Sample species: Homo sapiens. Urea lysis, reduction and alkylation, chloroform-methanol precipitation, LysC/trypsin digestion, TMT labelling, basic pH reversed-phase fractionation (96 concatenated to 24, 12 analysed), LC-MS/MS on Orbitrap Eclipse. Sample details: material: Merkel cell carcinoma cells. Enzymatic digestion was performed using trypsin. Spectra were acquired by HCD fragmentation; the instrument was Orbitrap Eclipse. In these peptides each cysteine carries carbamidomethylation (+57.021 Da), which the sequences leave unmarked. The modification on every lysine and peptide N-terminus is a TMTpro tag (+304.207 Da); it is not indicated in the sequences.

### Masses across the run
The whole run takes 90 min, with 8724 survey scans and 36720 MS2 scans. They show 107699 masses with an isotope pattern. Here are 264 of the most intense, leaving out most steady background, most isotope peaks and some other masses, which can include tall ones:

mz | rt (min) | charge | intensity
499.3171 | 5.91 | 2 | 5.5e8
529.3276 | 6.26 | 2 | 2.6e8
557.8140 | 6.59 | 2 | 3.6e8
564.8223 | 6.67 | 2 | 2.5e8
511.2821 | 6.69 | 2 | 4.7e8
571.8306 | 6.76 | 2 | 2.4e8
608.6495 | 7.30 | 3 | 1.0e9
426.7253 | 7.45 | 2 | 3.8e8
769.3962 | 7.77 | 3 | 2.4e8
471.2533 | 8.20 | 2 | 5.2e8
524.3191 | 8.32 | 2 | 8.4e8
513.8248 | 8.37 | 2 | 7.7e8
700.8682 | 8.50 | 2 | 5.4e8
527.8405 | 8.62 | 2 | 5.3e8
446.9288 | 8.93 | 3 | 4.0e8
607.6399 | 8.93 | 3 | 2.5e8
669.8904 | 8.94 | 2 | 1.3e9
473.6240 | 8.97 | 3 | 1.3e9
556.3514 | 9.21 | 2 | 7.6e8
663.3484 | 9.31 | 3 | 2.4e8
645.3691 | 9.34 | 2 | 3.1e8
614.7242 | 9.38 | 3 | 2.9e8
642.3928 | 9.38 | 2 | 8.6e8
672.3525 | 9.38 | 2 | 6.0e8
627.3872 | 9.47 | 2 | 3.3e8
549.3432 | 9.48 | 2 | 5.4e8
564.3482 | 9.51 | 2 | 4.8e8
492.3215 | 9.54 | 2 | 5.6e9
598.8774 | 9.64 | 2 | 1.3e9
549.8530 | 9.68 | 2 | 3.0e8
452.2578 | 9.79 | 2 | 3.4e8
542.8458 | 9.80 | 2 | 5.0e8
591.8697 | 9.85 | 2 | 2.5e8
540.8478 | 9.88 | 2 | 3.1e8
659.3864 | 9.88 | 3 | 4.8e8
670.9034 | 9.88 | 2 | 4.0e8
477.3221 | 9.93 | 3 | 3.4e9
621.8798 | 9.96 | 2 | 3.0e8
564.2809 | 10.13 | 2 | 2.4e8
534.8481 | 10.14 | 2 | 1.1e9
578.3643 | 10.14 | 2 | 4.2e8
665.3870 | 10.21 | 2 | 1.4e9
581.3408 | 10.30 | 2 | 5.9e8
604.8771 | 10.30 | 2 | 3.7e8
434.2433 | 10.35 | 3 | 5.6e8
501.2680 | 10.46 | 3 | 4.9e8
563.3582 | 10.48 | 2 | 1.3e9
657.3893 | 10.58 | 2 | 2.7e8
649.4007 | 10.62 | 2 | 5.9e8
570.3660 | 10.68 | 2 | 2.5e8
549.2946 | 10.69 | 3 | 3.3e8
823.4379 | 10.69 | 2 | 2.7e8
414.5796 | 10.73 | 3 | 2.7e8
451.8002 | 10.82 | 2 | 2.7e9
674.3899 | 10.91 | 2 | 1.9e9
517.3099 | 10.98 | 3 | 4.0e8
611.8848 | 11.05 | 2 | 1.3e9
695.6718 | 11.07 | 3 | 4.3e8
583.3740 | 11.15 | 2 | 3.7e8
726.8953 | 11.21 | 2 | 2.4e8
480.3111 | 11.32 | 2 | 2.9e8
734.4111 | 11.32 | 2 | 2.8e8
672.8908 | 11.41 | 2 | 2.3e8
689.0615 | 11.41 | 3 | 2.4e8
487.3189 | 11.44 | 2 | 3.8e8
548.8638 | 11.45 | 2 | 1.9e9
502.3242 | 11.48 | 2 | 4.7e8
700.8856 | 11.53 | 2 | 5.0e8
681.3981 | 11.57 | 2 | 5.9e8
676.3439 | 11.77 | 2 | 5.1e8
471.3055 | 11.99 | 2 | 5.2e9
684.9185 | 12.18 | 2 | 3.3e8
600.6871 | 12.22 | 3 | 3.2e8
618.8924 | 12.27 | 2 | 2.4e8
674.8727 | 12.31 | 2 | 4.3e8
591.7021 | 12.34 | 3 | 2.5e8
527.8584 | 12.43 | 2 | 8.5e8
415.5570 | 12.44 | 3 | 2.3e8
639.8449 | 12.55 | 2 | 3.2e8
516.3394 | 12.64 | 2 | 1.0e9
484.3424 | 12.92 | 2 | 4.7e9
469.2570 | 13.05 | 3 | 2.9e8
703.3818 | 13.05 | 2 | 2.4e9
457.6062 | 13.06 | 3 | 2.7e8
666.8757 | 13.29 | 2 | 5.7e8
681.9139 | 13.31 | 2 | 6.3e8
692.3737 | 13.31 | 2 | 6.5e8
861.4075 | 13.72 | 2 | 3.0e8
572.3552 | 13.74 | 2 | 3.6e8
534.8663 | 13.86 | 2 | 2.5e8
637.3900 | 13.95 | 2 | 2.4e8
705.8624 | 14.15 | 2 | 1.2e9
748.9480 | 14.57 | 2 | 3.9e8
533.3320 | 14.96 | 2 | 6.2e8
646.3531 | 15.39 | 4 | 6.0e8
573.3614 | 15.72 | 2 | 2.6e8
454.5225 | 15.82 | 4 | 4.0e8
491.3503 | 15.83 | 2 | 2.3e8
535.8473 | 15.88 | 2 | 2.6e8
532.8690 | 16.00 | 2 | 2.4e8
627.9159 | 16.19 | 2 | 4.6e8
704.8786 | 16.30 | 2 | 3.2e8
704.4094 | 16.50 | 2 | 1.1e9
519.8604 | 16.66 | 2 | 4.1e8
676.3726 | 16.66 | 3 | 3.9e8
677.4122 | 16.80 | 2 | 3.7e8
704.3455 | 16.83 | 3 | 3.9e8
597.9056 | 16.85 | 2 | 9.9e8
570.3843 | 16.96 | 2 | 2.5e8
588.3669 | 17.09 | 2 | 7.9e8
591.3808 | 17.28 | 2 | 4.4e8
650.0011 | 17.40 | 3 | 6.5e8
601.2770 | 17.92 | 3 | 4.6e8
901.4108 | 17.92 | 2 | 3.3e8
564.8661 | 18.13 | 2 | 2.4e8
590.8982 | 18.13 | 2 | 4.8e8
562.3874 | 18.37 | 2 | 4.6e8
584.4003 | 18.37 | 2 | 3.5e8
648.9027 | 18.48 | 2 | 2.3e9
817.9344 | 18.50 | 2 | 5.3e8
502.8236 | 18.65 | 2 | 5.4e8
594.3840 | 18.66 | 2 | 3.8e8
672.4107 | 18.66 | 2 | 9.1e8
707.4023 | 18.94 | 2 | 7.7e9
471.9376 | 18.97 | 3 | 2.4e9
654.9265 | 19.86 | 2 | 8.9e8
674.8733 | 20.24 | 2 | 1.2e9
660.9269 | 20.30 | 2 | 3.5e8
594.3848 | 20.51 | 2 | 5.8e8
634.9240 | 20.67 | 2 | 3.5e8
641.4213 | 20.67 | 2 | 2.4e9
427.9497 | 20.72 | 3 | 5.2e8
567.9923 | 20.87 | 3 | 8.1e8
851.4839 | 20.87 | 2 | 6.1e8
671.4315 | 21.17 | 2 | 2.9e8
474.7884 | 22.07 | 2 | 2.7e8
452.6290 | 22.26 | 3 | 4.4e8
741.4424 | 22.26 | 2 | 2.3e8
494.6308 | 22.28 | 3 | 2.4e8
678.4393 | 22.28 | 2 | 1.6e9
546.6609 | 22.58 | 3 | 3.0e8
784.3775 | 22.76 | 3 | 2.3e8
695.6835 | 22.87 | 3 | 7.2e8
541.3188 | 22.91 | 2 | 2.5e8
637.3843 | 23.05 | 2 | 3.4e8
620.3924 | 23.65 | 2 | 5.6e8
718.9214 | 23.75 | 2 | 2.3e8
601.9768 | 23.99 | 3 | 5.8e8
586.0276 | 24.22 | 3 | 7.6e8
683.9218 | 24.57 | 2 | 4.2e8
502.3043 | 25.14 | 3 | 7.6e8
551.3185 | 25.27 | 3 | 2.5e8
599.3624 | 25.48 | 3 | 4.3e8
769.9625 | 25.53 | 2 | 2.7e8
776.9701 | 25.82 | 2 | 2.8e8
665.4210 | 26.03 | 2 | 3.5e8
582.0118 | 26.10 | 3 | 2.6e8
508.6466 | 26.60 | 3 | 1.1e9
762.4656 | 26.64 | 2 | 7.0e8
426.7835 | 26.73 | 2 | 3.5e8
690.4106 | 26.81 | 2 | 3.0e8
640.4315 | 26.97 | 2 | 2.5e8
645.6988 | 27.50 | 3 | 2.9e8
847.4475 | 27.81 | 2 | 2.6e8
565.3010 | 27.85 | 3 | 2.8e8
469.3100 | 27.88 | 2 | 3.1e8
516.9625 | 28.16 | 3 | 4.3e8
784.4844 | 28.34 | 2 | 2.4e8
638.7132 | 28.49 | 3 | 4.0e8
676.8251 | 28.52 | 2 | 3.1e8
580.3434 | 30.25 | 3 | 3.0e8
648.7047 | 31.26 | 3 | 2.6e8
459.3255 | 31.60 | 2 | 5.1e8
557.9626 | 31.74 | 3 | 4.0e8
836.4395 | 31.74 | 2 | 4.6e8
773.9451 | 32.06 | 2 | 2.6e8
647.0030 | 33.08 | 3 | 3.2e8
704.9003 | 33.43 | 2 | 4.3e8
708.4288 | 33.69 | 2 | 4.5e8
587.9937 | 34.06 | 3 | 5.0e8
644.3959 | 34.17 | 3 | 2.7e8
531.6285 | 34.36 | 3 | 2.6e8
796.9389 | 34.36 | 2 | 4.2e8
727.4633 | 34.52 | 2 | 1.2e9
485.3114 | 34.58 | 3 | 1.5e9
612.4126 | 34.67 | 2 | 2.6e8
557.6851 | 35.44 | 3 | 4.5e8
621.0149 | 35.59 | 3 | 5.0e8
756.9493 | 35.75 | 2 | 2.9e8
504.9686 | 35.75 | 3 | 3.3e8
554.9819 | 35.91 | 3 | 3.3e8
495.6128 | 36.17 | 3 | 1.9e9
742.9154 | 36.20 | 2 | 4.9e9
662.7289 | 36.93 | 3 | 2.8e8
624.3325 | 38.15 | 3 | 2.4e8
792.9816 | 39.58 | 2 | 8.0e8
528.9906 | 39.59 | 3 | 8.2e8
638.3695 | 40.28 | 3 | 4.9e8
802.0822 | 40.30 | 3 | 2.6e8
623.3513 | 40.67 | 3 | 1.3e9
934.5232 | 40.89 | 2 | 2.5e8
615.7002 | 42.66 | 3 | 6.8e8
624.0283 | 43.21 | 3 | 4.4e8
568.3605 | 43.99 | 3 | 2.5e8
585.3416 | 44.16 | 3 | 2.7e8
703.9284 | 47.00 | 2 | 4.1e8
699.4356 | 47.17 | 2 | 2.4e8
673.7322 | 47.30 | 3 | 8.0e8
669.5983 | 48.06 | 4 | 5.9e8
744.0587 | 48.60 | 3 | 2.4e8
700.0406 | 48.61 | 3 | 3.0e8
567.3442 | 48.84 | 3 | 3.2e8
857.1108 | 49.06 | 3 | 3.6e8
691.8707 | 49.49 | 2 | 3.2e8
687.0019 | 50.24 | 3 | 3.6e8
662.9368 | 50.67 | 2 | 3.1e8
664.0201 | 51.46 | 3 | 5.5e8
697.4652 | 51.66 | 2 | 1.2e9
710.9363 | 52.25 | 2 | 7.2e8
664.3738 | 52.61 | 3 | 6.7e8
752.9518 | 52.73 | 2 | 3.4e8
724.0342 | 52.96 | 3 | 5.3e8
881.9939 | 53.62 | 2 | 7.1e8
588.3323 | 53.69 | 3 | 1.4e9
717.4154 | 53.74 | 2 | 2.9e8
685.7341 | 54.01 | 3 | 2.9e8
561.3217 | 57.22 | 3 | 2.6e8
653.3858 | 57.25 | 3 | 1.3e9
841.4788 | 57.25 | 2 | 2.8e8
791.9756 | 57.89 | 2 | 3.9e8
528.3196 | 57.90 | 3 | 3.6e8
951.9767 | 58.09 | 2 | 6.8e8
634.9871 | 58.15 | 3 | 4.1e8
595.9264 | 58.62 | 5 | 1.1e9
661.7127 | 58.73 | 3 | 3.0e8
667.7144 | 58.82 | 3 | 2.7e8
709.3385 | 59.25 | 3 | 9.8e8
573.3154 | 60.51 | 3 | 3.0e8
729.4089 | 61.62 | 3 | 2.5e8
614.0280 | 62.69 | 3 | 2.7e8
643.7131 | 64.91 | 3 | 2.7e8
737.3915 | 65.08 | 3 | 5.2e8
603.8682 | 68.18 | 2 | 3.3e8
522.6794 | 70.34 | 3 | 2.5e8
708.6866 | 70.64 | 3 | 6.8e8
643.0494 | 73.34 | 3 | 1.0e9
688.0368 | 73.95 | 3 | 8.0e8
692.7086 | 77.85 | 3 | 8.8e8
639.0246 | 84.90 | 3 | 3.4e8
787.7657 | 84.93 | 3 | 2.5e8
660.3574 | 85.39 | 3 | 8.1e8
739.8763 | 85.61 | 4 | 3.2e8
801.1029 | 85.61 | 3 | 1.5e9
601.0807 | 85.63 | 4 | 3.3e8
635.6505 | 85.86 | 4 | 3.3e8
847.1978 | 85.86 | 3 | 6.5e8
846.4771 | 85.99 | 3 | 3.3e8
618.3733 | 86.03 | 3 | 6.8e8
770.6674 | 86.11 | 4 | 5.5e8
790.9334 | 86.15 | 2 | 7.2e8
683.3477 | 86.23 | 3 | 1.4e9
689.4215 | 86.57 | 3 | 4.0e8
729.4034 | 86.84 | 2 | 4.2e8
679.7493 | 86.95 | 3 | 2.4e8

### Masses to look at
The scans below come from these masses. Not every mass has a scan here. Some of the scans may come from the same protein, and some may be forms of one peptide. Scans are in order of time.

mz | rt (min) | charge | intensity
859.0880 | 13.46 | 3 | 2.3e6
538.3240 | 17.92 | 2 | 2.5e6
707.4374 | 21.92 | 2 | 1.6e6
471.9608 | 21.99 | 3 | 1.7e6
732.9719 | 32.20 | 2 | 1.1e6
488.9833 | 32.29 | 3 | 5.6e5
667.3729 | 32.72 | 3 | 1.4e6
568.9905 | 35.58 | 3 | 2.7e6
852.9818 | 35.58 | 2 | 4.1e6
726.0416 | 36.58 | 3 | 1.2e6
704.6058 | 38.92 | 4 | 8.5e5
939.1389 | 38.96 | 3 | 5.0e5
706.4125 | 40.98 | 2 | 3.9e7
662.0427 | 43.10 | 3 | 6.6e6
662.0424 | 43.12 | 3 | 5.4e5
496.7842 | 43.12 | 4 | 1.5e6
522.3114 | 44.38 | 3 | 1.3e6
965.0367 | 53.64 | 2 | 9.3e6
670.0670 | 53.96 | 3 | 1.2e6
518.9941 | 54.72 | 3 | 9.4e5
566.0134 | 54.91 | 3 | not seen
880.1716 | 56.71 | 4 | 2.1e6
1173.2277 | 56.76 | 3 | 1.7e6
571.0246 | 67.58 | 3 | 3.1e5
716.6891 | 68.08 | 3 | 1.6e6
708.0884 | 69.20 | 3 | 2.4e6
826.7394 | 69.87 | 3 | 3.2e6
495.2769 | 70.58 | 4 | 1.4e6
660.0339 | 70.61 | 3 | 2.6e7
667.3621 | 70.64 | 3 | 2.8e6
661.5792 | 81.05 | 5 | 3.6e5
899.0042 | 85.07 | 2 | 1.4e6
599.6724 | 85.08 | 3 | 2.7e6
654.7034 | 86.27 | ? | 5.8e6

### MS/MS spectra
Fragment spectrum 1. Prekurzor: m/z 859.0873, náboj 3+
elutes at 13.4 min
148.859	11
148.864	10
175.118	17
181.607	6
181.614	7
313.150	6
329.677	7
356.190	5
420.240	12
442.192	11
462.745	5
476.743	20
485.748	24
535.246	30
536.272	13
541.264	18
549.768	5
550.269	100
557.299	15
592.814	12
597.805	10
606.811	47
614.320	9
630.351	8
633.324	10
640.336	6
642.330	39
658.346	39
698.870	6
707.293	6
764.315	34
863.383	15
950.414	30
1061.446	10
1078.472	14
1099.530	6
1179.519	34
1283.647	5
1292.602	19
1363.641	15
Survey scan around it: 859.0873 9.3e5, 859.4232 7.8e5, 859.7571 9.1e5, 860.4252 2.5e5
Ions assigned: 175.118 -> y1, 535.246 -> y5, 707.293 -> y7, 764.315 -> y8, 863.383 -> y9, 950.414 -> y10, 1078.472 -> y11, 1179.519 -> y12, 1292.602 -> y13, 1363.641 -> y14, 420.240 -> b1, 557.299 -> b2, 658.346 -> b3, 329.677 -> b3^2, 485.748 -> b6^2, 1099.530 -> b7, 550.269 -> b7^2, 606.811 -> b8^2, 1283.647 -> b9, 642.330 -> b9^2, 698.870 -> b10^2, 1061.446 -> y11-17, 640.336 -> b3-18, 476.743 -> b6-18^2, 541.264 -> b7-18^2, 597.805 -> b8-18^2, 633.324 -> b9-18^2, 630.351 -> a3, 313.150 -> int(PSQ), 442.192 -> int(PSQE)
Possible identities:
1. DHTPSQELALTQSVGGDSSADR, 0.99
From: N(6)-adenosine-methyltransferase catalytic subunit METTL3 (METTL3, Q86U44)

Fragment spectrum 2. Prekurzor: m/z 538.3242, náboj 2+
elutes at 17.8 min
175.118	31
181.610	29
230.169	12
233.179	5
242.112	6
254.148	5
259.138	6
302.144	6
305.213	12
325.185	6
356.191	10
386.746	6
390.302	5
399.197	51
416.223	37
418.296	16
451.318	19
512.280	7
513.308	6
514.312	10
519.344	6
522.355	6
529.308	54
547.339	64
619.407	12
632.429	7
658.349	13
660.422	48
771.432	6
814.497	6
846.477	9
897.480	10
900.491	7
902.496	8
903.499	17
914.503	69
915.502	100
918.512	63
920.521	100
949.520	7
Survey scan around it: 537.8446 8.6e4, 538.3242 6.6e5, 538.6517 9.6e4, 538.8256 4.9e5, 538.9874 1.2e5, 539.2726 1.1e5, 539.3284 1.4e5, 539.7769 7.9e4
Ions assigned: 175.118 -> y1, 416.223 -> y4, 529.308 -> y5, 658.349 -> y6, 418.296 -> b1, 547.339 -> b2, 660.422 -> b3, 814.497 -> b5, 302.144 -> y3-17, 399.197 -> y4-17, 512.280 -> y5-17, 390.302 -> a1, 519.344 -> a2, 632.429 -> a3, 242.112 -> int(PGS), 305.213 -> tag ion
Possible identities:
1. LEIPGSR, 0.50
2. LELPGSR, 0.50
From: Tight junction-associated protein 1 (TJAP1, Q5JTD0) (or a close relative)

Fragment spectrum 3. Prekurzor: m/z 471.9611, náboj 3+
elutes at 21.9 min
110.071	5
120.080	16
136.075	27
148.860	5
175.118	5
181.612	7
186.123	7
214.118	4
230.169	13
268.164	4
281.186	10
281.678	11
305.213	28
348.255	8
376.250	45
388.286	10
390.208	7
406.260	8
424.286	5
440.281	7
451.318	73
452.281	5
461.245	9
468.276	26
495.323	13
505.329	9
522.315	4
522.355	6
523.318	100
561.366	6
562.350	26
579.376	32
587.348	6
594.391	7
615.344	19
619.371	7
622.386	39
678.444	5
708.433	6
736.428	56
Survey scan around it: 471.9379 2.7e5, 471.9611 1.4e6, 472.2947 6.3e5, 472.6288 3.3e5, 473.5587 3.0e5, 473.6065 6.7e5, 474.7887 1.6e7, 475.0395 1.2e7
Ions assigned: 451.318 -> y1, 579.376 -> y2, 678.444 -> y3, 376.250 -> b1, 523.318 -> b2, 622.386 -> b3, 736.428 -> b4, 561.366 -> y2-18, 562.350 -> y2-17, 281.678 -> y2-17^2, 348.255 -> a1, 495.323 -> a2, 594.391 -> a3, 708.433 -> a4, 186.123 -> int(VN-28), 214.118 -> int(VN), 120.080 -> imm F, 305.213 -> tag ion
Possible identities:
1. AFVNVQK, 0.99
From: Ribosomal biogenesis factor (RBIS, Q8N0T1)

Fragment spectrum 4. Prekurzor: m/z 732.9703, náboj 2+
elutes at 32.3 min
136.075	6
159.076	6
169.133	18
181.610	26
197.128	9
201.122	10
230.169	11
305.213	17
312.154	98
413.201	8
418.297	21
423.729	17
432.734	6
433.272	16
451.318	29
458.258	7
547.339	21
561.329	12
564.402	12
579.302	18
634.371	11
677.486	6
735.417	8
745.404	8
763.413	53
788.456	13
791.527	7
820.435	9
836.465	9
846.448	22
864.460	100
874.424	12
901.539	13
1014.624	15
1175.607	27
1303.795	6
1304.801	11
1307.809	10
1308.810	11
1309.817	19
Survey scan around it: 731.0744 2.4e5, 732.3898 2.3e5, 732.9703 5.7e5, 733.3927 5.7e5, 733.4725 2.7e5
Ions assigned: 451.318 -> y1, 564.402 -> y2, 677.486 -> y3, 791.527 -> y4, 433.272 -> b1, 561.329 -> b2, 788.456 -> b4, 901.539 -> b5, 1014.624 -> b6, 305.213 -> tag ion
Possible identities:
1. QQLNLLK, 0.99
From: Dual E2 ubiquitin-conjugating enzyme/E3 ubiquitin-protein ligase BIRC6 (BIRC6, Q9NR09)

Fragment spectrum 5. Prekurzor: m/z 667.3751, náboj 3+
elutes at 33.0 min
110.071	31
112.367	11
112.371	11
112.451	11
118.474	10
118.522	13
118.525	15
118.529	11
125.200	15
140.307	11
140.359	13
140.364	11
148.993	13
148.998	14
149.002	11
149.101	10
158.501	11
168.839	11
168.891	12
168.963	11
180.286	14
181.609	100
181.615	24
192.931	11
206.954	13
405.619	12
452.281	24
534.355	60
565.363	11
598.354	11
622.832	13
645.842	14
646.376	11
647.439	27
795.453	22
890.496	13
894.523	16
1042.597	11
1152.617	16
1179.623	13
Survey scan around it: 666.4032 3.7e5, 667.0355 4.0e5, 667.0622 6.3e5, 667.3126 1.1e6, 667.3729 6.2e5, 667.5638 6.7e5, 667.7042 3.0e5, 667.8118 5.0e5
Ions assigned: 598.354 -> y2, 452.281 -> b1, 565.363 -> b2, 795.453 -> b4, 894.523 -> b5, 1152.617 -> b8, 534.355 -> y2-64, 647.439 -> y3-64, 1042.597 -> y7-64, 110.071 -> imm H
Possible identities:
1. FLTEVGNSHIM(+15.99)K, 0.99
From: Dual E2 ubiquitin-conjugating enzyme/E3 ubiquitin-protein ligase BIRC6 (BIRC6, Q9NR09)

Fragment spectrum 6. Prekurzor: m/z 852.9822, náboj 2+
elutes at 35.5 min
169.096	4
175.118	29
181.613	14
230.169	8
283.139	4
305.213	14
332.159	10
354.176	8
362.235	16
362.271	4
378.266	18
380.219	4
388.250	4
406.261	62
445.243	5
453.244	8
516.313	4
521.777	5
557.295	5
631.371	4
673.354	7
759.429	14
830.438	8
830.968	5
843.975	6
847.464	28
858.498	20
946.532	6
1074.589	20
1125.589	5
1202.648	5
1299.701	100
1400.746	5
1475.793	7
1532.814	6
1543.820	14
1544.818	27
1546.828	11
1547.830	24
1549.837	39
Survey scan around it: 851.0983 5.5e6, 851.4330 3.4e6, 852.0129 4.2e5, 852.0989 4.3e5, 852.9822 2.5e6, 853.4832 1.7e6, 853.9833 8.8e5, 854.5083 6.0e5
Ions assigned: 175.118 -> y1, 516.313 -> y4, 847.464 -> y7, 946.532 -> y8, 1074.589 -> y10, 1202.648 -> y11, 1299.701 -> y12, 406.261 -> b1, 631.371 -> b3, 759.429 -> b5, 858.498 -> b6, 830.438 -> y7-17, 378.266 -> a1, 843.975 -> p-18^2, 169.096 -> int(PA), 283.139 -> int(PQG), 332.159 -> int(PAY), 354.176 -> int(PQGA), 445.243 -> int(PAYL), 453.244 -> int(PQGAV), 673.354 -> int(PAYLLD), 305.213 -> tag ion
Possible identities:
1. TPQGAVPAYLLDR, 0.99
From: Ribosome biogenesis protein NSA2 homolog (NSA2, O95478)

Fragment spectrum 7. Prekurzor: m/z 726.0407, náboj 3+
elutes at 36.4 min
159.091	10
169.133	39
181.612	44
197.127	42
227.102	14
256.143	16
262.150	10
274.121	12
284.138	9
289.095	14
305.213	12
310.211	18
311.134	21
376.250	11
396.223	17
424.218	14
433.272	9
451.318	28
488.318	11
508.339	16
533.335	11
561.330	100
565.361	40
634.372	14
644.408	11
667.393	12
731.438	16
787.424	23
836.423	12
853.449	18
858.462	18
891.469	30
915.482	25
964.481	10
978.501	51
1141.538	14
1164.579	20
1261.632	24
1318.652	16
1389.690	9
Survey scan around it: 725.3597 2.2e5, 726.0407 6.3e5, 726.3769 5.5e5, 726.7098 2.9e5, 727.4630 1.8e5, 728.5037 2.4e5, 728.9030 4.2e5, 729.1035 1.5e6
Ions assigned: 262.150 -> y2, 488.318 -> y4, 644.408 -> y6, 731.438 -> y7, 891.469 -> y8, 978.501 -> y9, 1164.579 -> y10, 1261.632 -> y11, 1318.652 -> y12, 1389.690 -> y13, 376.250 -> b1, 433.272 -> b2, 561.330 -> b3, 787.424 -> b5, 858.462 -> b6, 915.482 -> b7, 533.335 -> a3, 227.102 -> int(PE), 256.143 -> int(PW-28), 284.138 -> int(PW), 159.091 -> imm W, 305.213 -> tag ion
Possible identities:
1. AGQPEAGPWSCSGVILSR, 0.99
From: Peroxisomal leader peptide-processing protease (TYSND1, Q2T9J0)

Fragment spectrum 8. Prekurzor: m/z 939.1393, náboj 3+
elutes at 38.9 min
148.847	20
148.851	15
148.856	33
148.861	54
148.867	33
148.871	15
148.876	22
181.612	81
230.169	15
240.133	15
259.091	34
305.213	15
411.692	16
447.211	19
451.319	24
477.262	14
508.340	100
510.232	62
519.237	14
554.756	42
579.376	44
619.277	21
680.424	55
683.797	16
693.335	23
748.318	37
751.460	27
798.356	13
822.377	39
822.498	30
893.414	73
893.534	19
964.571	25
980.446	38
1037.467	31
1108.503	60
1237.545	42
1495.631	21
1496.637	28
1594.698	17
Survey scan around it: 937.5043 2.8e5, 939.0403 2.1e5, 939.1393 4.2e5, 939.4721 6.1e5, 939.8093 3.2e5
Ions assigned: 451.319 -> y1, 508.340 -> y2, 579.376 -> y3, 680.424 -> y4, 751.460 -> y5, 822.498 -> y6, 893.534 -> y7, 964.571 -> y8, 477.262 -> b2, 693.335 -> b4, 822.377 -> b5, 893.414 -> b6, 980.446 -> b7, 1037.467 -> b8, 1108.503 -> b9, 1237.545 -> b10, 1495.631 -> b12, 1594.698 -> b13, 259.091 -> int(EE), 305.213 -> tag ion, 1496.637 -> b12 M+1
Possible identities:
1. GDSEEASGAEEEVGTVAAAATAGK, 0.99
From: Sal-like protein 2 (SALL2, Q9Y467)

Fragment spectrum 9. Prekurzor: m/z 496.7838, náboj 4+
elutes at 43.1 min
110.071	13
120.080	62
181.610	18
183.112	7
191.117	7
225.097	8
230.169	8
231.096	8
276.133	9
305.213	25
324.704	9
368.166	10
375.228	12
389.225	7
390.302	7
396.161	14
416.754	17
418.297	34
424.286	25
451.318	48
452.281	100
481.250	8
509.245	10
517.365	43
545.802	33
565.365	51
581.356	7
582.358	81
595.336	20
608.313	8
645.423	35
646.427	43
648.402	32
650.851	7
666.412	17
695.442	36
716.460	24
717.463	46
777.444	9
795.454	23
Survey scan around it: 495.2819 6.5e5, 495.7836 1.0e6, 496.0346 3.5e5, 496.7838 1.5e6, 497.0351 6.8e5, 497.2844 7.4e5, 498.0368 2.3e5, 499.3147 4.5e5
Relative to scan 5, this peptide measures about 16.00 Da lighter. Recurring here: that scan's b1, b2 and b4. Shifted by that mass: that scan's y2 to 582.358.
Ions assigned: 451.318 -> y1, 582.358 -> y2, 695.442 -> y3, 416.754 -> y4^2, 545.802 -> y7^2, 595.336 -> y8^2, 452.281 -> b1, 565.365 -> b2, 666.412 -> b3, 795.454 -> b4, 650.851 -> y9-18^2, 648.402 -> b3-18, 777.444 -> b4-18, 424.286 -> a1, 225.097 -> int(SH), 231.096 -> int(TE), 396.161 -> int(GNSH), 110.071 -> imm H, 120.080 -> imm F, 305.213 -> tag ion
Possible identities:
1. FLTEVGNSHIMK, 0.99
From: Dual E2 ubiquitin-conjugating enzyme/E3 ubiquitin-protein ligase BIRC6 (BIRC6, Q9NR09)

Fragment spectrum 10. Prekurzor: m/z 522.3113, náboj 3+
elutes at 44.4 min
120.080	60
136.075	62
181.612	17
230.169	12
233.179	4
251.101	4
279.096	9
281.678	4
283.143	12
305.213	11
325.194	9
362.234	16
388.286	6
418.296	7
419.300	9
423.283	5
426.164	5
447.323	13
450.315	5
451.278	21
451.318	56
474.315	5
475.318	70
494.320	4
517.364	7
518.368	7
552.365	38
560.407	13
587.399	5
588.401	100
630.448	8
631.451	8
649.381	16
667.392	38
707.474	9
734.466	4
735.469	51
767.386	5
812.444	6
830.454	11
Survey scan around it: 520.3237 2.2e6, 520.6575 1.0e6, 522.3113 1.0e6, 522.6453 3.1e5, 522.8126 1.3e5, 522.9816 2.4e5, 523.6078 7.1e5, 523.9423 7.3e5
Ions assigned: 451.318 -> y1, 552.365 -> y2, 667.392 -> y3, 830.454 -> y4, 362.234 -> b1, 475.318 -> b2, 588.401 -> b3, 735.469 -> b4, 649.381 -> y3-18, 325.194 -> y3-18^2, 812.444 -> y4-18, 447.323 -> a2, 560.407 -> a3, 707.474 -> a4, 251.101 -> int(YD-28), 279.096 -> int(YD), 426.164 -> int(FYD), 120.080 -> imm F, 136.075 -> imm Y, 305.213 -> tag ion
Possible identities:
1. GLIFYDTK, 0.99
From: Probable E3 ubiquitin-protein ligase HECTD4 (HECTD4, Q9Y4D8)

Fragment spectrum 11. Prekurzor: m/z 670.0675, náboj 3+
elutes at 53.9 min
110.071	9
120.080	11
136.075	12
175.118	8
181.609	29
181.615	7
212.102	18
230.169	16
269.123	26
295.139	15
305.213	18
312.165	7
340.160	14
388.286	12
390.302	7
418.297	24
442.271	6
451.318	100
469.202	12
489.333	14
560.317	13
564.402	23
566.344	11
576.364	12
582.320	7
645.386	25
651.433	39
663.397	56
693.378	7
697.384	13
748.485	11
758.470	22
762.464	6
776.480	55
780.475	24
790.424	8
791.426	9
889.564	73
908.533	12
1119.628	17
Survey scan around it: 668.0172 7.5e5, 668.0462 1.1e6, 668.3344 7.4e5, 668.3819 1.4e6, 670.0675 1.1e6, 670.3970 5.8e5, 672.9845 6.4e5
Ions assigned: 451.318 -> y1, 564.402 -> y2, 651.433 -> y3, 780.475 -> y4, 908.533 -> y6, 1119.628 -> y8, 560.317 -> y8^2, 418.297 -> b1, 489.333 -> b2, 576.364 -> b3, 663.397 -> b4, 776.480 -> b5, 889.564 -> b6, 762.464 -> y4-18, 645.386 -> b4-18, 758.470 -> b5-18, 390.302 -> a1, 748.485 -> a5, 212.102 -> int(PN), 269.123 -> int(PNG), 340.160 -> int(PNGA), 469.202 -> int(PNGAE), 305.213 -> tag ion
Possible identities:
1. LASSILPNGAESLK, 0.99
From: Protein timeless homolog (TIMELESS, Q9UNS1)

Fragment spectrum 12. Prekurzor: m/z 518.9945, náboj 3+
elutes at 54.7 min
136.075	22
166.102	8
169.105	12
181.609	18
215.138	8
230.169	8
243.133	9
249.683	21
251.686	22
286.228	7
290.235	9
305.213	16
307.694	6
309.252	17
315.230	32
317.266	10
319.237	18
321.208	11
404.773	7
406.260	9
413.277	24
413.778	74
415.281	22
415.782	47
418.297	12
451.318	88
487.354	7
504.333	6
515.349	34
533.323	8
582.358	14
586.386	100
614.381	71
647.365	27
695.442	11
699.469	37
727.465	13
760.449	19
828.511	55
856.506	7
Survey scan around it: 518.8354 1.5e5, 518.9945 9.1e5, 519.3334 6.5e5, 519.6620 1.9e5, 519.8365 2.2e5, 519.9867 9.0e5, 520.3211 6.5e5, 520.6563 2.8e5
Ions assigned: 451.318 -> y1, 614.381 -> y2, 307.694 -> y2^2, 727.465 -> y3, 856.506 -> y4, 515.349 -> b2, 586.386 -> b3, 699.469 -> b4, 828.511 -> b5, 487.354 -> a2, 215.138 -> int(LE-28), 243.133 -> int(LE), 136.075 -> imm Y, 305.213 -> tag ion
Possible identities:
1. PIALELYK, 0.99
From: HBS1-like protein (HBS1L, Q9Y450)

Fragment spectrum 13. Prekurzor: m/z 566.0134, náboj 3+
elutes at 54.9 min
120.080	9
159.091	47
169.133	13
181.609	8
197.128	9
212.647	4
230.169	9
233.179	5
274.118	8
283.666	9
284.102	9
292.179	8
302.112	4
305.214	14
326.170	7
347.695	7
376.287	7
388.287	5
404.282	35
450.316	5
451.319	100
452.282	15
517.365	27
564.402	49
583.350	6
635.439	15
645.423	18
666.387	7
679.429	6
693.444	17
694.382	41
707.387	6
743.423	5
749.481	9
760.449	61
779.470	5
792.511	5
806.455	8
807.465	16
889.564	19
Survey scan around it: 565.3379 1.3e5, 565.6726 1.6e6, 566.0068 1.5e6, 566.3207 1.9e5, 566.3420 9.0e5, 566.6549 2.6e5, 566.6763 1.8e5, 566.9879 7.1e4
Ions assigned: 451.319 -> y1, 564.402 -> y2, 693.444 -> y3, 792.511 -> y4, 889.564 -> y5, 452.282 -> b1, 694.382 -> b3, 807.465 -> b4, 666.387 -> a3, 779.470 -> a4, 169.133 -> int(PV-28), 197.128 -> int(PV), 326.170 -> int(PVE), 120.080 -> imm F, 305.214 -> tag ion
Possible identities:
1. FNQLPVELK, 0.99
From: Palmitoyl-protein thioesterase ABHD10, mitochondrial (ABHD10, Q9NUJ1)
Probably co-isolated: VLQDWNALK (3+), giving 517.365 -> b2, 635.439 -> y3, 645.423 -> b3, 749.481 -> y4, 760.449 -> b4

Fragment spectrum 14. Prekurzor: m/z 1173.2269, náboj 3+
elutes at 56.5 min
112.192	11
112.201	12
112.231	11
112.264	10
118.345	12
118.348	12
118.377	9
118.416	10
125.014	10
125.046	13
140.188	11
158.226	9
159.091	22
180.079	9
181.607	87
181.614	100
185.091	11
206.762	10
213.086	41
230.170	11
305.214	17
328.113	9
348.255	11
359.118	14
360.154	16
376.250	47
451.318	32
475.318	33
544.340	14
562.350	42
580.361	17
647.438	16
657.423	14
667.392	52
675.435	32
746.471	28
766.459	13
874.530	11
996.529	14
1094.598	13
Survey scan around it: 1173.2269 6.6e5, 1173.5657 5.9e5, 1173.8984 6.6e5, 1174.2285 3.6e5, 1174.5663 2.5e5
Ions assigned: 451.318 -> y1, 580.361 -> y2, 667.392 -> y3, 766.459 -> y4, 1094.598 -> y7, 376.250 -> b1, 475.318 -> b2, 562.350 -> b3, 675.435 -> b4, 746.471 -> b5, 874.530 -> b6, 544.340 -> b3-18, 657.423 -> b4-18, 348.255 -> a1, 647.438 -> a4, 185.091 -> int(DP-28), 213.086 -> int(DP), 328.113 -> int(DPD), 359.118 -> int(QDD), 360.154 -> int(PDF), 159.091 -> imm W, 305.214 -> tag ion
Possible identities:
1. AVSIAQDDAGADDWETDPDFVNDVSEK, 0.90
From: Src substrate cortactin (CTTN, Q14247)

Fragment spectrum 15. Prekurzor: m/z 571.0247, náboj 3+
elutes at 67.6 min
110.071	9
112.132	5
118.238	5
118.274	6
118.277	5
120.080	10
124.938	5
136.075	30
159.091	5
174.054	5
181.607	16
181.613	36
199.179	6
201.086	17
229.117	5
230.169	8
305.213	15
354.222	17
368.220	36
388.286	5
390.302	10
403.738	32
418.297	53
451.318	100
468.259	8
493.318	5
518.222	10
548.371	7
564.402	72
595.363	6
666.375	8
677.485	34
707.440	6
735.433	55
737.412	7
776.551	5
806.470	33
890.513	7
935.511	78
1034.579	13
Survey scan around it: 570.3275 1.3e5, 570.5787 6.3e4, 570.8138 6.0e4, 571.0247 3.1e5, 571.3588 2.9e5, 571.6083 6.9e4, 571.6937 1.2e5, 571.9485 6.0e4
Ions assigned: 451.318 -> y1, 564.402 -> y2, 677.485 -> y3, 776.551 -> y4, 418.297 -> b1, 735.433 -> b4, 806.470 -> b5, 935.511 -> b6, 1034.579 -> b7, 390.302 -> a1, 707.440 -> a4, 201.086 -> int(AE), 229.117 -> int(EV), 518.222 -> int(PGYAE), 136.075 -> imm Y, 305.213 -> tag ion
Possible identities:
1. LPGYAEVLLK, 0.99
From: Dual E2 ubiquitin-conjugating enzyme/E3 ubiquitin-protein ligase BIRC6 (BIRC6, Q9NR09)

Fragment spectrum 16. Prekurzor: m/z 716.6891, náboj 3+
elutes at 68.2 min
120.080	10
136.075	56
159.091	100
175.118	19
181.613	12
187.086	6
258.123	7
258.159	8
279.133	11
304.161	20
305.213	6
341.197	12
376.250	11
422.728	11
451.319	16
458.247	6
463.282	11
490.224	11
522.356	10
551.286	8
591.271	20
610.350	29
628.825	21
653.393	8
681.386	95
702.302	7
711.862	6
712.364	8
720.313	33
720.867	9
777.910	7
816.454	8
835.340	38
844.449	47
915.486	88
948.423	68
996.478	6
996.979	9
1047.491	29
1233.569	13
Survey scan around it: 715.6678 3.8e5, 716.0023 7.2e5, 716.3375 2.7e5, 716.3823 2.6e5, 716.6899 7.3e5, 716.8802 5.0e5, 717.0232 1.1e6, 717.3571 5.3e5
Ions assigned: 175.118 -> y1, 304.161 -> y2, 490.224 -> y4, 591.271 -> y5, 720.313 -> y6, 835.340 -> y7, 948.423 -> y8, 1047.491 -> y9, 1233.569 -> y10, 376.250 -> b1, 463.282 -> b2, 610.350 -> b3, 681.386 -> b4, 844.449 -> b5, 915.486 -> b6, 702.302 -> y6-18, 653.393 -> a4, 816.454 -> a5, 258.123 -> int(AW), 120.080 -> imm F, 136.075 -> imm Y, 159.091 -> imm W, 305.213 -> tag ion
Possible identities:
1. ASFAYAWVLDETGEER, 0.99
From: HBS1-like protein (HBS1L, Q9Y450)

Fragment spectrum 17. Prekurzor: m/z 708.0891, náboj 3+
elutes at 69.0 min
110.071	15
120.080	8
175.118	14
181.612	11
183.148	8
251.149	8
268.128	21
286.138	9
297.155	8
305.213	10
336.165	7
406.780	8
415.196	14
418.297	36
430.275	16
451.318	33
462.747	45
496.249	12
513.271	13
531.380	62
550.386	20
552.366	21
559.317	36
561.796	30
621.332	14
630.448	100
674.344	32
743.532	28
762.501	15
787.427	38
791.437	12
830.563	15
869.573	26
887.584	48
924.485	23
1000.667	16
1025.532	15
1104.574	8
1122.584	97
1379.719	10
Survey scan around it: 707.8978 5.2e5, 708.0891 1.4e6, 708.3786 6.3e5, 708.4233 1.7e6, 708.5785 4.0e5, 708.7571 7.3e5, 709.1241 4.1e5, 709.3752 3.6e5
Ions assigned: 175.118 -> y1, 430.275 -> y4, 559.317 -> y5, 674.344 -> y6, 787.427 -> y7, 924.485 -> y8, 462.747 -> y8^2, 1025.532 -> y9, 513.271 -> y9^2, 1122.584 -> y10, 561.796 -> y10^2, 1379.719 -> y13, 418.297 -> b1, 531.380 -> b2, 630.448 -> b3, 743.532 -> b4, 830.563 -> b5, 887.584 -> b6, 1000.667 -> b7, 1104.574 -> y10-18, 869.573 -> b6-18, 251.149 -> int(HL), 268.128 -> int(EGV-18), 286.138 -> int(EGV), 336.165 -> int(PTH), 110.071 -> imm H, 305.213 -> tag ion
Possible identities:
1. LLVISGIPTHLDEGVVR, 0.99
From: Probable E3 ubiquitin-protein ligase HECTD4 (HECTD4, Q9Y4D8)

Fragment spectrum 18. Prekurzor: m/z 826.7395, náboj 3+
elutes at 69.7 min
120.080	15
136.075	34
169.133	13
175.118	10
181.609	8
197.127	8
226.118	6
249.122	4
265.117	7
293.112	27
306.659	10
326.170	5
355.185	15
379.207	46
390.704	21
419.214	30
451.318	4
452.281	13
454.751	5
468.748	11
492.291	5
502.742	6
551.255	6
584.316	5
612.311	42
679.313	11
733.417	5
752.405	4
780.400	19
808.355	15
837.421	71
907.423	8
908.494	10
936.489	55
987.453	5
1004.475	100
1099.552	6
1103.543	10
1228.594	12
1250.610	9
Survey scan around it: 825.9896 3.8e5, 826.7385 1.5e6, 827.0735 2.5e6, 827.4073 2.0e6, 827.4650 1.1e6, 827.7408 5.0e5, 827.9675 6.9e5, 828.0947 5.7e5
Ions assigned: 175.118 -> y1, 379.207 -> y3, 551.255 -> y5, 679.313 -> y6, 808.355 -> y7, 907.423 -> y8, 1004.475 -> y9, 502.742 -> y9^2, 1103.543 -> y10, 1250.610 -> y11, 452.281 -> b1, 612.311 -> b2, 780.400 -> b4, 837.421 -> b5, 936.489 -> b6, 1099.552 -> b7, 1228.594 -> b8, 987.453 -> y9-17, 584.316 -> a2, 752.405 -> a4, 908.494 -> a6, 169.133 -> int(VP-28), 197.127 -> int(VP), 226.118 -> int(PAG), 265.117 -> int(YE-28), 293.112 -> int(YE), 326.170 -> int(PVE), 120.080 -> imm F, 136.075 -> imm Y
Possible identities:
1. FCPAGVYEFVPVEQGDGFR, 0.99
From: Electron transfer flavoprotein-ubiquinone oxidoreductase, mitochondrial (ETFDH, Q16134)

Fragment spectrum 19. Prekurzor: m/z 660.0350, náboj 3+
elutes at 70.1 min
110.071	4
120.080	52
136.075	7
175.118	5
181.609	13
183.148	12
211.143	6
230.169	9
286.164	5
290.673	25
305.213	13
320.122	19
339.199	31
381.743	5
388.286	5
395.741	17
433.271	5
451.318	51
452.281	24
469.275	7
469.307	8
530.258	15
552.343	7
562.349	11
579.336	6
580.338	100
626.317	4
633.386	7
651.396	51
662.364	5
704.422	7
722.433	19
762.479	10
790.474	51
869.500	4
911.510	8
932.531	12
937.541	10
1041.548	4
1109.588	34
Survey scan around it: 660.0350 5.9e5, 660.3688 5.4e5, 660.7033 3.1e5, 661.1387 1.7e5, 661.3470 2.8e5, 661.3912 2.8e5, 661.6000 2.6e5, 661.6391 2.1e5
Ions assigned: 451.318 -> y1, 651.396 -> y3, 722.433 -> y4, 869.500 -> y5, 1041.548 -> y7, 452.281 -> b1, 580.338 -> b2, 790.474 -> b4, 937.541 -> b5, 1109.588 -> b7, 562.349 -> y2-18, 633.386 -> y3-18, 704.422 -> y4-18, 552.343 -> a2, 762.479 -> a4, 183.148 -> int(PL-28), 211.143 -> int(PL), 320.122 -> int(FGD), 339.199 -> int(QPL), 530.258 -> int(PLFGD), 120.080 -> imm F, 305.213 -> tag ion
Possible identities:
1. FQPLFGDFAAEK, 0.99
From: Ribosome biogenesis regulatory protein homolog (RRS1, Q15050)

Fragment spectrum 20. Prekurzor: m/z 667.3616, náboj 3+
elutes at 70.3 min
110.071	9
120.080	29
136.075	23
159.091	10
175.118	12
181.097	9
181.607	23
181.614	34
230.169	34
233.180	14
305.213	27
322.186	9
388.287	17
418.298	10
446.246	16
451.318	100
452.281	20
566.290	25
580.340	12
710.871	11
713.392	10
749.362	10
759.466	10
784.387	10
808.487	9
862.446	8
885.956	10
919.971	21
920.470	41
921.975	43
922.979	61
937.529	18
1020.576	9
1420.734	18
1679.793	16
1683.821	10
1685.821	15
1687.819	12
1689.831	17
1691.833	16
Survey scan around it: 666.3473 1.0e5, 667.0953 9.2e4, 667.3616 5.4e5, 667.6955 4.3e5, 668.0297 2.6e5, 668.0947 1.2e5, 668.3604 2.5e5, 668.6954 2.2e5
Ions assigned: 451.318 -> y1, 710.871 -> y10^2, 452.281 -> b1, 580.340 -> b2, 120.080 -> imm F, 305.213 -> tag ion
Possible identities:
1. FQPLFGDFAAEK and a sodium ion in place of a proton (+21.982 Da), position not fixed by the fragments, 0.40
From: Ribosome biogenesis regulatory protein homolog (RRS1, Q15050), if the peptide is right

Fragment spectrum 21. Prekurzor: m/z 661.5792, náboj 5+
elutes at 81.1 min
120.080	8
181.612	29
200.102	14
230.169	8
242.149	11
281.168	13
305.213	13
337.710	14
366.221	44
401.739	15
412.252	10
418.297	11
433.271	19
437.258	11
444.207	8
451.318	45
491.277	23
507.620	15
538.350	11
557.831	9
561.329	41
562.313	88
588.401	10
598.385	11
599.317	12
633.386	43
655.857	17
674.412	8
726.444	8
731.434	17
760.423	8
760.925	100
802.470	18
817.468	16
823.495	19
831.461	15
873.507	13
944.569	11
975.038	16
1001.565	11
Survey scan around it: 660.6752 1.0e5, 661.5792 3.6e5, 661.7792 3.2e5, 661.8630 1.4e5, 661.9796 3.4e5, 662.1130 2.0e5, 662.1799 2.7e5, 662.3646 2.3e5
Ions assigned: 451.318 -> y1, 831.461 -> y4, 599.317 -> y7^2, 655.857 -> y8^2, 760.925 -> y10^2, 507.620 -> y10^3, 817.468 -> y11^2, 975.038 -> y14^2, 433.271 -> b1, 561.329 -> b2, 674.412 -> b3, 731.434 -> b4, 802.470 -> b5, 873.507 -> b6, 1001.565 -> b7, 200.102 -> int(AQ), 242.149 -> int(QL), 444.207 -> int(LQSD), 305.213 -> tag ion
Possible identities:
1. QQLGAAQILQSDLLPILTQHHQDK, 0.99
From: Protein timeless homolog (TIMELESS, Q9UNS1)

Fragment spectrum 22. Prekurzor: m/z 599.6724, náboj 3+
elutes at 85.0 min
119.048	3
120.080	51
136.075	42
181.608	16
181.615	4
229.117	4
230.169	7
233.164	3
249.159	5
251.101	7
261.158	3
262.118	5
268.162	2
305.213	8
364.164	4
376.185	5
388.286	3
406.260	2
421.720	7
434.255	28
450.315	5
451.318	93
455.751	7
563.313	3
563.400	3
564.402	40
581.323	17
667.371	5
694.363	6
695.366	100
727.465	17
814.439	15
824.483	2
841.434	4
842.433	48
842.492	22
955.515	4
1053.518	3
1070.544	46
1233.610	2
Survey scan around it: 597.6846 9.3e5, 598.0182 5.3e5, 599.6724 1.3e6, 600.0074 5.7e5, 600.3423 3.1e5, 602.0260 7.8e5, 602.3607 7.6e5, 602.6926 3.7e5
Ions assigned: 451.318 -> y1, 564.402 -> y2, 727.465 -> y3, 842.492 -> y4, 434.255 -> b1, 581.323 -> b2, 695.366 -> b3, 842.433 -> b4, 955.515 -> b5, 1070.544 -> b6, 1233.610 -> b7, 824.483 -> y4-18, 563.313 -> b2-18, 1053.518 -> b6-17, 406.260 -> a1, 667.371 -> a3, 814.439 -> a4, 229.117 -> int(LD), 233.164 -> int(FL-28), 261.158 -> int(FL), 262.118 -> int(FN), 376.185 -> int(FLD), 120.080 -> imm F, 136.075 -> imm Y, 305.213 -> tag ion
Possible identities:
1. EFNFLDYLK, 0.99
From: Protein timeless homolog (TIMELESS, Q9UNS1)

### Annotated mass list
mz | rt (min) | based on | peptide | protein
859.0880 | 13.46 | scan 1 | DHTPSQELALTQSVGGDSSADR | METTL3
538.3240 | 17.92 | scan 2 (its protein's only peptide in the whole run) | LEIPGSR (I or L uncertain) | TJAP1 (or a close relative) (rests on one peptide)
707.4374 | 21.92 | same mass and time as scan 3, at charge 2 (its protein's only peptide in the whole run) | AFVNVQK | RBIS (rests on one peptide)
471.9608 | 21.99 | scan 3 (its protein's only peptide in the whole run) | AFVNVQK | RBIS (rests on one peptide)
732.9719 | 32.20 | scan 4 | QQLNLLK | BIRC6
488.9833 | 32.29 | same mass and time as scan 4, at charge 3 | QQLNLLK | BIRC6
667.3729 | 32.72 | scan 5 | FLTEVGNSHIM(+15.99)K | BIRC6
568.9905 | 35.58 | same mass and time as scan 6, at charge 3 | TPQGAVPAYLLDR | NSA2
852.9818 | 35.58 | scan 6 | TPQGAVPAYLLDR | NSA2
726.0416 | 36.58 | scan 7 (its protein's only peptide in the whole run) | AGQPEAGPWSCSGVILSR | TYSND1 (rests on one peptide)
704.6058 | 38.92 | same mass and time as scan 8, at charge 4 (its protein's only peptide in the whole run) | GDSEEASGAEEEVGTVAAAATAGK | SALL2 (rests on one peptide)
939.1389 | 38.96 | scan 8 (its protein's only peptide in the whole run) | GDSEEASGAEEEVGTVAAAATAGK | SALL2 (rests on one peptide)
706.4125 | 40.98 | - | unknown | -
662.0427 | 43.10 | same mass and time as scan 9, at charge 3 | FLTEVGNSHIMK | BIRC6
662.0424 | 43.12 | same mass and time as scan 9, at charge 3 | FLTEVGNSHIMK | BIRC6
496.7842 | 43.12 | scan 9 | FLTEVGNSHIMK | BIRC6
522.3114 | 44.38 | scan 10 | GLIFYDTK | HECTD4
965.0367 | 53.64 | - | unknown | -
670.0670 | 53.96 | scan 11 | LASSILPNGAESLK | TIMELESS
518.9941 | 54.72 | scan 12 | PIALELYK | HBS1L
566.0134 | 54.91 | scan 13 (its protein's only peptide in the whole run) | FNQLPVELK | ABHD10 (rests on one peptide)
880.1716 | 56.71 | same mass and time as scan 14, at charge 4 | AVSIAQDDAGADDWETDPDFVNDVSEK | CTTN
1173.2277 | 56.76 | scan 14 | AVSIAQDDAGADDWETDPDFVNDVSEK | CTTN
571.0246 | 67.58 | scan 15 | LPGYAEVLLK | BIRC6
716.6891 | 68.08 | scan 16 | ASFAYAWVLDETGEER | HBS1L
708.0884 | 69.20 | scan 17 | LLVISGIPTHLDEGVVR | HECTD4
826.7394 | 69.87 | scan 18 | FCPAGVYEFVPVEQGDGFR | ETFDH
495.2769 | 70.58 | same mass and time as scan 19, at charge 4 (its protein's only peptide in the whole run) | FQPLFGDFAAEK | RRS1 (rests on one peptide)
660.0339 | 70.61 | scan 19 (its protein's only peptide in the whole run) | FQPLFGDFAAEK | RRS1 (rests on one peptide)
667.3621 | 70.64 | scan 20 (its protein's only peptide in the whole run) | FQPLFGDFAAEK with a sodium ion in place of a proton (+21.982 Da); the site is not settled (only a guess) | RRS1, if the peptide is right (rests on one peptide)
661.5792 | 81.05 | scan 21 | QQLGAAQILQSDLLPILTQHHQDK | TIMELESS
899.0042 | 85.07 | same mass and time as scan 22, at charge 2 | EFNFLDYLK | TIMELESS
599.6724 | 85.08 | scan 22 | EFNFLDYLK | TIMELESS
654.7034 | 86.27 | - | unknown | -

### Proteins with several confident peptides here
- Scans 4, 5, 9 and 15: 3 peptides of Dual E2 ubiquitin-conjugating enzyme/E3 ubiquitin-protein ligase BIRC6 (BIRC6, Q9NR09). These scans cover residues 2240-2246, 3689-3700 and 4167-4176 of its 4857 residues.
- Scans 10 and 17: 2 peptides of Probable E3 ubiquitin-protein ligase HECTD4 (HECTD4, Q9Y4D8). These scans cover residues 2976-2992 and 3556-3563 of its 3996 residues.
- Scans 11, 21 and 22: 3 peptides of Protein timeless homolog (TIMELESS, Q9UNS1). These scans cover residues 53-76, 688-696 and 951-964 of its 1208 residues.
- Scans 12 and 16: 2 peptides of HBS1-like protein (HBS1L, Q9Y450). These scans cover residues 305-320 and 650-657 of its 684 residues.